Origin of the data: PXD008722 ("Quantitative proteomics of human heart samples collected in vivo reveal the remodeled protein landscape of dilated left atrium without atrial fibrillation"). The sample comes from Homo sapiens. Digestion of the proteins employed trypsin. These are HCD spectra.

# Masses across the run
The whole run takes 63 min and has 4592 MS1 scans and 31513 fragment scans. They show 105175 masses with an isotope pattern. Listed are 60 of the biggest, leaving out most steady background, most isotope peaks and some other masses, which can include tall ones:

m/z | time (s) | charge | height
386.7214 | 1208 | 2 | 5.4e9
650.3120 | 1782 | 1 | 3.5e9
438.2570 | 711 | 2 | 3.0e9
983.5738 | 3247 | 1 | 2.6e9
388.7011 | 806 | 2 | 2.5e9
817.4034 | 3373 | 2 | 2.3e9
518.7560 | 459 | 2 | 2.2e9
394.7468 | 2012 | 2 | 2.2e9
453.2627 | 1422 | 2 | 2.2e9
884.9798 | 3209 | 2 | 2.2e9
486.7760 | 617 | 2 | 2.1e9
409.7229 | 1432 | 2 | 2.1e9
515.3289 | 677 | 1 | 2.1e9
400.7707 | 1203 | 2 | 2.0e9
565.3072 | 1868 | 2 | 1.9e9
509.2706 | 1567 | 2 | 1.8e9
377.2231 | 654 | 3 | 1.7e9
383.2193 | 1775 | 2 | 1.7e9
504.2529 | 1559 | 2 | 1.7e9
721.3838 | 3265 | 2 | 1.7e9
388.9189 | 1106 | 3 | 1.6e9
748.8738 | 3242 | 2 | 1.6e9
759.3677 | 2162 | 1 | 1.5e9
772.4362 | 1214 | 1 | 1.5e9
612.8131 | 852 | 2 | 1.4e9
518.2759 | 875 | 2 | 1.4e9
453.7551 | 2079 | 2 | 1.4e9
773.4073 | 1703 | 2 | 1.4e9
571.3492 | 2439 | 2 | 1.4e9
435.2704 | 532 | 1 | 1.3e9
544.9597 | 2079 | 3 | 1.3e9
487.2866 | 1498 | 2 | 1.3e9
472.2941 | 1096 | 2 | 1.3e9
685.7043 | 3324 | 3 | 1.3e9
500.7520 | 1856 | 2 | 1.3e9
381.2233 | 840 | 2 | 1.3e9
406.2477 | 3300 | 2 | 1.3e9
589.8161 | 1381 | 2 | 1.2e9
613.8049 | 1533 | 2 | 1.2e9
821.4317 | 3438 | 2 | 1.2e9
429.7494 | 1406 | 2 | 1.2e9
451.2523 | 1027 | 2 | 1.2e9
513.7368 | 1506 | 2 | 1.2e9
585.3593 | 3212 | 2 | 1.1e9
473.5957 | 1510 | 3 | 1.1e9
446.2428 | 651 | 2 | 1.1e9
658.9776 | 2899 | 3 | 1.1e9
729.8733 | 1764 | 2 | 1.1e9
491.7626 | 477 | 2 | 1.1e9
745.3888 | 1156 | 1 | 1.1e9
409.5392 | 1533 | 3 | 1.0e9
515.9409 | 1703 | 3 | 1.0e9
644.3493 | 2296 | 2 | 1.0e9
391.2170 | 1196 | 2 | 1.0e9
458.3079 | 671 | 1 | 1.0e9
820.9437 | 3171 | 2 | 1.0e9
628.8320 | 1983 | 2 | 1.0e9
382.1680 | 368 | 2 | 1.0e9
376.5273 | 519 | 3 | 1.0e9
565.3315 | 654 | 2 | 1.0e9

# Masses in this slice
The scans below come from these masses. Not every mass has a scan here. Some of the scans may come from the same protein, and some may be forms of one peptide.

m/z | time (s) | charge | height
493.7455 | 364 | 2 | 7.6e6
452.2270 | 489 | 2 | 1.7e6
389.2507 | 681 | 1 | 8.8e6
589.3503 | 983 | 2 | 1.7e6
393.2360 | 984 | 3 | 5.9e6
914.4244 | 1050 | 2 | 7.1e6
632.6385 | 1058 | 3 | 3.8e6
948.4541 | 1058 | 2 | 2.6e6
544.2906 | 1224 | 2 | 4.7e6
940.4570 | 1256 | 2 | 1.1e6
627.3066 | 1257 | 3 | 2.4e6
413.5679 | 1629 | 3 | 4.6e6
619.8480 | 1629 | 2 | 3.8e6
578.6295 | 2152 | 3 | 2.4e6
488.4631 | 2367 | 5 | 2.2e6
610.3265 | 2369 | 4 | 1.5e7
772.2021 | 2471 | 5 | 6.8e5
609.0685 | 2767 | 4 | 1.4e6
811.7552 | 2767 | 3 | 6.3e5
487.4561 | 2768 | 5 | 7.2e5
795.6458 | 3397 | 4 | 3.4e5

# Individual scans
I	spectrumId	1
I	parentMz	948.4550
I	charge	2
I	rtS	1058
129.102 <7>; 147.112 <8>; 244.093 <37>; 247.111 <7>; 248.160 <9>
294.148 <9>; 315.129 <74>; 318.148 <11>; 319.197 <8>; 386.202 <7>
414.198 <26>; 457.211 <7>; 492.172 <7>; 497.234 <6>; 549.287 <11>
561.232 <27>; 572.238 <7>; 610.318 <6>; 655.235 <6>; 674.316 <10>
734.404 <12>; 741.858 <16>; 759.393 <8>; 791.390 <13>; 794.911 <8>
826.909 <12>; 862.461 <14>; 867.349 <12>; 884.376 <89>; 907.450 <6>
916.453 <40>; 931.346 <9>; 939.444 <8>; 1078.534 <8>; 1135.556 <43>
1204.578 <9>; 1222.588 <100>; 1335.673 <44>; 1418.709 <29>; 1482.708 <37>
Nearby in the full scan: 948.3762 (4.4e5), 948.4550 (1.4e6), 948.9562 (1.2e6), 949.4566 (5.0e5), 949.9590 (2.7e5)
Call: DQAVM[Oxidation]ISGESGAGKTEATK, near certain, 99%
Source protein: Unconventional myosin-Ic (MYO1C, O00159)
Assignments: 1222.588: y13, 315.129: b3, 1335.673: y14, 1135.556: y12, 916.453: precursor-CH4SO²⁺, 244.093: b2, 1482.708: y15, 1418.709: y15-CH4SO, 561.232: b5, 414.198: b4, 741.858: y15²⁺, 862.461: y9, 791.390: y16²⁺, 734.404: y7, 826.909: y17²⁺, 549.287: y5, 318.148: internal AVM[Oxidation], 674.316: b6, 1204.578: y13-H2O, 248.160: y2, 794.911: y17-CH4SO²⁺, 1078.534: y11, 319.197: y3, 759.393: y16-CH4SO²⁺, 147.112: y1, 939.444: precursor-H2O²⁺, 247.111: internal VM[Oxidation], 129.102: y1-H2O, 386.202: a4, 497.234: b5-CH4SO, 610.318: b6-CH4SO

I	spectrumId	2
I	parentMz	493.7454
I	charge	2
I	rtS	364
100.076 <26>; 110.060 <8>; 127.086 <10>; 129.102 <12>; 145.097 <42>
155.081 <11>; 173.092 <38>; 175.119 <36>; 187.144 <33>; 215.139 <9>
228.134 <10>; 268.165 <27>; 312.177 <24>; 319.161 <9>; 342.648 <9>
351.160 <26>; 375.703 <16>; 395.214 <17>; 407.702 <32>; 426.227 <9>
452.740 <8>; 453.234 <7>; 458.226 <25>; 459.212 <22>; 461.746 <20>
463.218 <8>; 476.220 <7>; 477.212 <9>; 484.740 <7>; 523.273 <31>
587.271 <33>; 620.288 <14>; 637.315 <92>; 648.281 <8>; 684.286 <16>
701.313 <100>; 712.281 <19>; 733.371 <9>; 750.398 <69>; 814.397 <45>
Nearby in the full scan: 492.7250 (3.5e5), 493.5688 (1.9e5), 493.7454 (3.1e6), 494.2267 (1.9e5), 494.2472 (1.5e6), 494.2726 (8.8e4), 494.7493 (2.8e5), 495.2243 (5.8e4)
Call: ATLNQM[Oxidation]HR, near certain, 99%
Source protein: Small ribosomal subunit protein uS12m (MRPS12, O15235)
Assignments: 701.313: y5, 637.315: y5-CH4SO, 750.398: y6-CH4SO, 814.397: y6, 145.097: a2, 173.092: b2, 175.119: y1, 587.271: y4, 187.144: internal TL-CO, 407.702: y6²⁺, 523.273: y4-CH4SO, 268.165: b3-H2O, 351.160: y5²⁺, 458.226: y7²⁺, 312.177: y2, 459.212: y3, 461.746: precursor-CH4SO²⁺, 395.214: y3-CH4SO, 375.703: y6-CH4SO²⁺, 684.286: y5-NH3, 155.081: b2-H2O, 228.134: internal LN, 319.161: y5-CH4SO²⁺, 426.227: y7-CH4SO²⁺, 215.139: internal TL, 342.648: y5-NH3²⁺, 484.740: precursor-H2O²⁺

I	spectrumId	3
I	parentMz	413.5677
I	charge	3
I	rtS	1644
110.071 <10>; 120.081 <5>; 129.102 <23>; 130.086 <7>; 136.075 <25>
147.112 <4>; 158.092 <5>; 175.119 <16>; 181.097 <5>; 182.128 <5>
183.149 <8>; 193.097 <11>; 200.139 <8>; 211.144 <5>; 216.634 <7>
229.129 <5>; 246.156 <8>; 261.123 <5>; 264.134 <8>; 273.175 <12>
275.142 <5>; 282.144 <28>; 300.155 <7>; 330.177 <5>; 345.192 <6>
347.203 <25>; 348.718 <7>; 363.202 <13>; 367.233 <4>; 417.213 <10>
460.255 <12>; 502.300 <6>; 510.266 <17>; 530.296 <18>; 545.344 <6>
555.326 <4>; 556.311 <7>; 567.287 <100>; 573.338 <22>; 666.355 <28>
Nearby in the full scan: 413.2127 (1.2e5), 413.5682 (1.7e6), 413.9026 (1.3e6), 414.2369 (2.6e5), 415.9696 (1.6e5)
Call: AKYPIVGYTAR, near certain, 98%
Source protein: Neudesin (NENF, Q9UMX5)
Assignments: 567.287: y5, 666.355: y6, 347.203: y3, 136.075: Y immonium, 573.338: b5, 530.296: internal PIVGY, 510.266: y4, 175.119: y1, 363.202: b3, 460.255: b4, 183.149: internal PI-CO, 200.139: b2, 246.156: y2, 556.311: b5-NH3, 545.344: a5, 345.192: b3-H2O, 502.300: internal KYPI, 182.128: b2-H2O, 261.123: internal YP, 211.144: internal PI, 229.129: y2-NH3, 330.177: y3-NH3, 275.142: y5-H2O²⁺, 158.092: y1-NH3, 555.326: b5-H2O, 367.233: internal PIVG

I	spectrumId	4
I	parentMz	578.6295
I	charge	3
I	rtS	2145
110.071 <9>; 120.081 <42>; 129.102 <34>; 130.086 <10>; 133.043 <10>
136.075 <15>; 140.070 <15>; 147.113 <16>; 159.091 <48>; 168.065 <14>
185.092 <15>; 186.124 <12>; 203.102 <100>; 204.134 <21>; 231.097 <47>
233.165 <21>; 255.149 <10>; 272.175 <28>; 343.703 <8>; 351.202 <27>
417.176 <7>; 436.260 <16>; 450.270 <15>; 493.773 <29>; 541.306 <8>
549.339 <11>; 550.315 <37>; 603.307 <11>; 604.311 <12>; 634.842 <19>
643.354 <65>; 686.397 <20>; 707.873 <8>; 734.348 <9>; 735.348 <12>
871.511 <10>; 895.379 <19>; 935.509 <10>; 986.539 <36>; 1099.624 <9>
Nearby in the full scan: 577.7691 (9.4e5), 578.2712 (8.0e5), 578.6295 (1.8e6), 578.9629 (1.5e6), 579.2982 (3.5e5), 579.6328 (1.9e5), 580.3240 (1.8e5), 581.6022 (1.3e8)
Call: no confident match

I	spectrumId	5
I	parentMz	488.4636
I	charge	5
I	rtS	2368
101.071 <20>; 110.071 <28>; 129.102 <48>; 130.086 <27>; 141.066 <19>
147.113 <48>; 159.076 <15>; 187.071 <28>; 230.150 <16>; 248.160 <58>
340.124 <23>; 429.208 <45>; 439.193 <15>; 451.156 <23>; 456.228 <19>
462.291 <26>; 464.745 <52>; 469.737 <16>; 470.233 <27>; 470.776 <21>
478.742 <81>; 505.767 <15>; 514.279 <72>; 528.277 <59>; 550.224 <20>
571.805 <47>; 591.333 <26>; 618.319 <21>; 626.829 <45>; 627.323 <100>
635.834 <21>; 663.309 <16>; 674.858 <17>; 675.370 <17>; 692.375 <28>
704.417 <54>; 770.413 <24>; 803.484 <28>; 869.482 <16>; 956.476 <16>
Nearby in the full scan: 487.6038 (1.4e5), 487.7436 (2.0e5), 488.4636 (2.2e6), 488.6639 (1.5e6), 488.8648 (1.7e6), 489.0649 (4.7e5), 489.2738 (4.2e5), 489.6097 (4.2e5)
Call: ADNKQKGDVVLQSDHVIETLTK, near certain, 99%
Source protein: Unconventional myosin-Ic (MYO1C, O00159)
Assignments: 627.323: y11-NH3²⁺, 478.742: b9²⁺, 528.277: b10²⁺, 248.160: y2, 704.417: y6, 147.113: y1, 129.102: y1-H2O, 571.805: y10²⁺, 626.829: y11-H2O²⁺, 429.208: b4, 110.071: H immonium, 187.071: b2, 803.484: y7, 470.233: b9-NH3²⁺, 130.086: y1-NH3, 591.333: y5, 462.291: y4, 340.124: internal SDH, 470.776: y8²⁺, 635.834: y11²⁺, 101.071: Q immonium, 956.476: b9, 469.737: b9-H2O²⁺, 230.150: y2-H2O, 159.076: a2, 439.193: internal SDHV

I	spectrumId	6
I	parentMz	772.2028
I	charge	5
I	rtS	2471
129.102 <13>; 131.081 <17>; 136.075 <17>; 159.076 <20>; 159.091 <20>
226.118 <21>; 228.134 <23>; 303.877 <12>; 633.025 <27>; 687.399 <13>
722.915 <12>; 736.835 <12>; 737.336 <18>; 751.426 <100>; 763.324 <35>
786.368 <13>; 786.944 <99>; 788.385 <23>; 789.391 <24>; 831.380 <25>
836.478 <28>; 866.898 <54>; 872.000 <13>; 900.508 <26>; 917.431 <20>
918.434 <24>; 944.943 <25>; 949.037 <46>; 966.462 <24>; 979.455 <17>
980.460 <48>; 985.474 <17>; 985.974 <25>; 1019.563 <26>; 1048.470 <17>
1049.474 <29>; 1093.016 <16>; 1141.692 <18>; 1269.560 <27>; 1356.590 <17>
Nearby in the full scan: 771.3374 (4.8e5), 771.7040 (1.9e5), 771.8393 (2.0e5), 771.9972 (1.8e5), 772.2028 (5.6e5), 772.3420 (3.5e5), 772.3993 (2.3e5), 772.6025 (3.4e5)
Call: VQPP[Oxidation]GPVKEMAHGSQEAEAPGAVAGAAEVPREPPILPR picked at isotope +1, toss-up, 40%; or VQPPGPVKEM[Oxidation]AHGSQEAEAPGAVAGAAEVPREPPILPR picked at isotope +1, toss-up, 40%
Too few site-determining ions to place the modification firmly.
Source protein: NudC domain-containing protein 3 (NUDCD3, Q8IVD9)
Assignments (top candidate): 751.426: y14²⁺, 786.944: y15²⁺, 980.460: b19²⁺, 949.037: y19²⁺, 836.478: y16²⁺, 633.025: y19³⁺, 900.508: y18²⁺, 944.943: b18²⁺, 228.134: b2, 226.118: internal QP, 1093.016: b22²⁺, 687.399: y12²⁺, 872.000: y17²⁺, 722.915: y13²⁺

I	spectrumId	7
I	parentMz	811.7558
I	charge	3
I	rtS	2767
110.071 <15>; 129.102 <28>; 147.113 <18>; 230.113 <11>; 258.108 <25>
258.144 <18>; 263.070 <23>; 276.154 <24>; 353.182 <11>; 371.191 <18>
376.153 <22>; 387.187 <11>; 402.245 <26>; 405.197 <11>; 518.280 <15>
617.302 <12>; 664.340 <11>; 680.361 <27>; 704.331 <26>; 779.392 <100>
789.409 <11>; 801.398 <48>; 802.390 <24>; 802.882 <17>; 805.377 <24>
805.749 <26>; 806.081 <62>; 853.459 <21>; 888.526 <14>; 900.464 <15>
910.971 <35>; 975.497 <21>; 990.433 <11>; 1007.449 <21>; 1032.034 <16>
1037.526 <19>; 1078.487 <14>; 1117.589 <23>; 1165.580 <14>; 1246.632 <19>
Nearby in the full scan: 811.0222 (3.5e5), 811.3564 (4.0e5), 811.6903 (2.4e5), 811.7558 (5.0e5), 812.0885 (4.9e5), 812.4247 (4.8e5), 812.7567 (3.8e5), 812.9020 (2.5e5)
Call: QEILEN[Deamidated]KDVVVQHVHFDGLGR, near certain, 98%
Source protein: Sorting and assembly machinery component 50 homolog (SAMM50, Q9Y512)
Assignments: 806.081: precursor-NH3³⁺, 801.398: y7, 910.971: y16²⁺, 805.749: precursor-H2O³⁺, 402.245: y4, 258.108: b2, 853.459: y15²⁺, 975.497: y17²⁺, 1037.526: y9, 1246.632: y11-H2O, 371.191: b3, 1032.034: y18²⁺, 900.464: y8, 110.071: H immonium, 1165.580: y10, 230.113: a2, 789.409: y14²⁺, 353.182: b3-H2O, 664.340: y6

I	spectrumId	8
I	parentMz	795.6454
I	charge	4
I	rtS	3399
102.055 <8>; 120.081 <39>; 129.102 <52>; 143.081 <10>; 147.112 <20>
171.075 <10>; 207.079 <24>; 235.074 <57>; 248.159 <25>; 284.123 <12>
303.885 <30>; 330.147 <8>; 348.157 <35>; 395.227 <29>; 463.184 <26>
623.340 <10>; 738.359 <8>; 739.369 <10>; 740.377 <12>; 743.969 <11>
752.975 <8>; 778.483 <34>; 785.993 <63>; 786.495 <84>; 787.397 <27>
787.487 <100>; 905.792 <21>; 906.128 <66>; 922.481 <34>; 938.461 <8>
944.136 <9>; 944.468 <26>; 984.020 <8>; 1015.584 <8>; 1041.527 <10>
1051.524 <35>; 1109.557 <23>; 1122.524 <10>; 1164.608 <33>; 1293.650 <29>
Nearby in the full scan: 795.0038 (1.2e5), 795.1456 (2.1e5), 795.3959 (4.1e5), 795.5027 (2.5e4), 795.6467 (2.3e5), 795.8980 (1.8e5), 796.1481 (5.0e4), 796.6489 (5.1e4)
Call: M[Oxidation]SLDPADLTHDTTGLTAKELEALDEVFTK picked at isotope +2, very likely, 90%
Source protein: Neudesin (NENF, Q9UMX5)
Assignments: 906.128: y25³⁺+i, 235.074: b2, 129.102: y1-H2O, 120.081: F immonium, 1051.524: y9, 348.157: b3, 922.481: y8, 1164.608: y10, 1293.650: y11, 395.227: y3, 463.184: b4, 944.468: y26³⁺+i, 248.159: y2, 207.079: a2, 1109.557: y20²⁺, 905.792: y25³⁺, 147.112: y1, 284.123: internal DPA, 740.377: y6+2i, 623.340: y5, 739.369: y6+i, 171.075: b2-CH4SO, 944.136: y26³⁺, 738.359: y6, 330.147: b3-H2O, 102.055: E immonium

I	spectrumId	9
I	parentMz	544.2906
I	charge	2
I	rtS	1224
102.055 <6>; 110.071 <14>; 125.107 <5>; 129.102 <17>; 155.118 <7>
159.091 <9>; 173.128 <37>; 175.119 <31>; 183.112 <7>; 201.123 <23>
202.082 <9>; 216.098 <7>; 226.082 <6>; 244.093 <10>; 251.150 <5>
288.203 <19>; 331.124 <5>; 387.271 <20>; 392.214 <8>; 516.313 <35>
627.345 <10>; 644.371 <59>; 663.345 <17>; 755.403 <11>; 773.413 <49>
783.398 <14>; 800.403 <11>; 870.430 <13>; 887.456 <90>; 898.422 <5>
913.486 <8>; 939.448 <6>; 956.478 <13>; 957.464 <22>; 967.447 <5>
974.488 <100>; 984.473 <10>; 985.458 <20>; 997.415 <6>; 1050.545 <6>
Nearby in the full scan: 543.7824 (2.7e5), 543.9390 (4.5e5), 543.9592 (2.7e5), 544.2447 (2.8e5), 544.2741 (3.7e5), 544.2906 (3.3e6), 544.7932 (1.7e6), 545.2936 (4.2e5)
Call: LSNEQEVLR, near certain, 99%
Source protein: Transmembrane protein 143 (TMEM143, Q96AN5)
Assignments: 974.488: y8, 887.456: y7, 644.371: y5, 773.413: y6, 173.128: a2, 516.313: y4, 175.119: y1, 201.123: b2, 957.464: y8-NH3, 387.271: y3, 288.203: y2, 956.478: y8-H2O, 870.430: y7-NH3, 755.403: y6-H2O, 627.345: y5-NH3, 244.093: internal NE, 202.082: internal SN, 216.098: internal NE-CO, 183.112: b2-H2O, 102.055: E immonium, 226.082: internal NE-H2O, 331.124: internal SNE

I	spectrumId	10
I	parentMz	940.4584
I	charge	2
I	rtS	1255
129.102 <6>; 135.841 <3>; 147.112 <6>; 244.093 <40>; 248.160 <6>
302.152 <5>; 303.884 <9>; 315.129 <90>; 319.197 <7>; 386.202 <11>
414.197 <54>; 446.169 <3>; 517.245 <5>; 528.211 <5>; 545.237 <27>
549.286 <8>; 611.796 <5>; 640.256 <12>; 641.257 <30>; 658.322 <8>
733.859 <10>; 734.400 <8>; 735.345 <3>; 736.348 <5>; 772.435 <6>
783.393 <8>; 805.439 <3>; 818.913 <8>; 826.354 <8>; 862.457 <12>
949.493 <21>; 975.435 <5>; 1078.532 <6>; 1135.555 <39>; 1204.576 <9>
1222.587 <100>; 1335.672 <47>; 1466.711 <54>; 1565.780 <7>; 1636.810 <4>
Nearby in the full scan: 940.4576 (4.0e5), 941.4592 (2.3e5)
Against scan 1, this peptide measures about 15.99 Da lighter. The peaks in common include that scan's y3, y5, y7, y9, y11, y12, y13 and y14. Moved by the same mass, divided by the ion's charge: that scan's b5 to 545.237, b6 to 658.322, y15 to 1466.711, y15²⁺ to 733.859, y16²⁺ to 783.393.
Call: DQAVMISGESGAGKTEATK, near certain, 99%
Source protein: Unconventional myosin-Ic (MYO1C, O00159)
Assignments: 1222.587: y13, 315.129: b3, 1466.711: y15, 414.197: b4, 1335.672: y14, 244.093: b2, 1135.555: y12, 545.237: b5, 949.493: y10, 862.457: y9, 386.202: a4, 733.859: y15²⁺, 1204.576: y13-H2O, 734.400: y7, 658.322: b6, 818.913: y17²⁺, 783.393: y16²⁺, 549.286: y5, 1565.780: y16, 319.197: y3, 1078.532: y11, 248.160: y2, 129.102: y1-H2O, 147.112: y1, 528.211: b5-NH3, 302.152: internal AVM, 611.796: y13²⁺, 517.245: a5, 1636.810: y17, 805.439: y8

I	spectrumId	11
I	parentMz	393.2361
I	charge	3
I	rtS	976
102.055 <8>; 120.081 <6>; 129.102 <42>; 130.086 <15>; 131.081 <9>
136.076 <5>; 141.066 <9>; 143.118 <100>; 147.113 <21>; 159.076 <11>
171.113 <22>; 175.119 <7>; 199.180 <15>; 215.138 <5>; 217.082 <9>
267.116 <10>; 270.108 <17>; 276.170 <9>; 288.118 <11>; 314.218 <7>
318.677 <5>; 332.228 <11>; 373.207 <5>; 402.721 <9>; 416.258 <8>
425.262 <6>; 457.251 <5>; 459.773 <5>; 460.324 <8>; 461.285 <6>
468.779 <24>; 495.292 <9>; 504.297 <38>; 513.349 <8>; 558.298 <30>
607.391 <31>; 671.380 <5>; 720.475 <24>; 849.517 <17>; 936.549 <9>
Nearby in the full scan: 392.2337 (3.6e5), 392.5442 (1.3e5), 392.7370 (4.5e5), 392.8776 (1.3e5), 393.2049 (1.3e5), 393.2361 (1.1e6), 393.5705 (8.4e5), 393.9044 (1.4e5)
Call: AVASEIFKGKK, near certain, 99%
Source protein: Unconventional myosin-Ic (MYO1C, O00159)
Assignments: 143.118: a2, 129.102: y1-H2O, 504.297: y9²⁺, 607.391: y5, 468.779: y8²⁺, 720.475: y6, 171.113: b2, 147.113: y1, 849.517: y7, 270.108: internal ASE-H2O, 130.086: y1-NH3, 159.076: internal AS, 288.118: internal ASE, 332.228: y3, 276.170: internal FK, 141.066: internal AS-H2O, 936.549: y8, 495.292: y9-H2O²⁺, 131.081: internal AS-CO, 217.082: internal SE, 416.258: y7-H2O²⁺, 102.055: E immonium, 460.324: y4, 314.218: y3-H2O, 425.262: y7²⁺, 120.081: F immonium, 461.285: internal FKGK, 459.773: y8-H2O²⁺

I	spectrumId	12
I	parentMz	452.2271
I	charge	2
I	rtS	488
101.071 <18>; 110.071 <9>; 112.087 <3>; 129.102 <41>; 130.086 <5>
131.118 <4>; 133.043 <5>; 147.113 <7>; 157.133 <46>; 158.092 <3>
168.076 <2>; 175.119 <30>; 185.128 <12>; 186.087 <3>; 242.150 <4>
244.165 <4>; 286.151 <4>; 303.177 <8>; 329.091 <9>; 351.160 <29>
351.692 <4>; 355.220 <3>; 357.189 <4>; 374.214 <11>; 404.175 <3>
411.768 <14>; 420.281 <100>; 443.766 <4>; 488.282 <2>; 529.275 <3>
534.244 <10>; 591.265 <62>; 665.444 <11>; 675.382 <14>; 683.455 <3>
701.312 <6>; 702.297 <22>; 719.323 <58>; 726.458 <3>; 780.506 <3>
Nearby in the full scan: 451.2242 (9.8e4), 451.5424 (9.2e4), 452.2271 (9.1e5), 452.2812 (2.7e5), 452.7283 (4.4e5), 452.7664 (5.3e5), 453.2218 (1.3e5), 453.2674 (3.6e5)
Call: ALQGC[Carbamidomethyl]AQR, near certain, 99%
Source protein: E3 ubiquitin-protein ligase MIB2 (MIB2, Q96AX9)
Assignments: 591.265: y5, 719.323: y6, 157.133: a2, 175.119: y1, 702.297: y6-NH3, 101.071: Q immonium, 185.128: b2, 374.214: y3, 534.244: y4, 303.177: y2, 133.043: C(cam) immonium, 286.151: y2-NH3, 242.150: internal LQ, 357.189: y3-NH3, 112.087: R-NH3 immonium, 158.092: y1-NH3, 186.087: internal QG

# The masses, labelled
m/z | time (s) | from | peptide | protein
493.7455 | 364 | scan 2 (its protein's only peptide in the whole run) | ATLNQM[Oxidation]HR | MRPS12 (rests on one peptide)
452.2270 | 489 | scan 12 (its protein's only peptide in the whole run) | ALQGC[Carbamidomethyl]AQR | MIB2 (rests on one peptide)
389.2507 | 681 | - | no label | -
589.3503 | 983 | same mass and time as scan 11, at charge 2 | AVASEIFKGKK | MYO1C
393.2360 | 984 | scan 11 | AVASEIFKGKK | MYO1C
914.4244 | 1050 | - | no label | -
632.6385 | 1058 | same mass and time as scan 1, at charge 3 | DQAVM[Oxidation]ISGESGAGKTEATK | MYO1C
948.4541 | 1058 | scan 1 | DQAVM[Oxidation]ISGESGAGKTEATK | MYO1C
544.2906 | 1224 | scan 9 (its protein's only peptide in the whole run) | LSNEQEVLR | TMEM143 (rests on one peptide)
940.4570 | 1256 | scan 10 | DQAVMISGESGAGKTEATK | MYO1C
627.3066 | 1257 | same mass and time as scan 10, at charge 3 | DQAVMISGESGAGKTEATK | MYO1C
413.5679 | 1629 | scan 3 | AKYPIVGYTAR | NENF
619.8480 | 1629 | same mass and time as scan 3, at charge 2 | AKYPIVGYTAR | NENF
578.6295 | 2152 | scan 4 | no label | -
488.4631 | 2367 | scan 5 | ADNKQKGDVVLQSDHVIETLTK | MYO1C
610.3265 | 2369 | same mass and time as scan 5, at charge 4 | ADNKQKGDVVLQSDHVIETLTK | MYO1C
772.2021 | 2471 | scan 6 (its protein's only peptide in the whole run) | VQPP[Oxidation]GPVKEMAHGSQEAEAPGAVAGAAEVPREPPILPR picked at isotope +1 (site uncertain) | NUDCD3 (rests on one peptide)
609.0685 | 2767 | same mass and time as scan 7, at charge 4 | QEILEN[Deamidated]KDVVVQHVHFDGLGR | SAMM50
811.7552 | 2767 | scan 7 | QEILEN[Deamidated]KDVVVQHVHFDGLGR | SAMM50
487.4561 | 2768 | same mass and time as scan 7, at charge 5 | QEILEN[Deamidated]KDVVVQHVHFDGLGR | SAMM50
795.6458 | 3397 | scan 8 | M[Oxidation]SLDPADLTHDTTGLTAKELEALDEVFTK picked at isotope +2 | NENF

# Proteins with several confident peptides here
- Scans 1, 5, 10 and 11: 3 peptides of Unconventional myosin-Ic (MYO1C, O00159). These scans cover residues 133-151, 875-885 and 984-1005 of its 1063 residues.
- Scans 3 and 8: 2 peptides of Neudesin (NENF, Q9UMX5). These scans cover residues 103-131 and 135-145 of its 172 residues.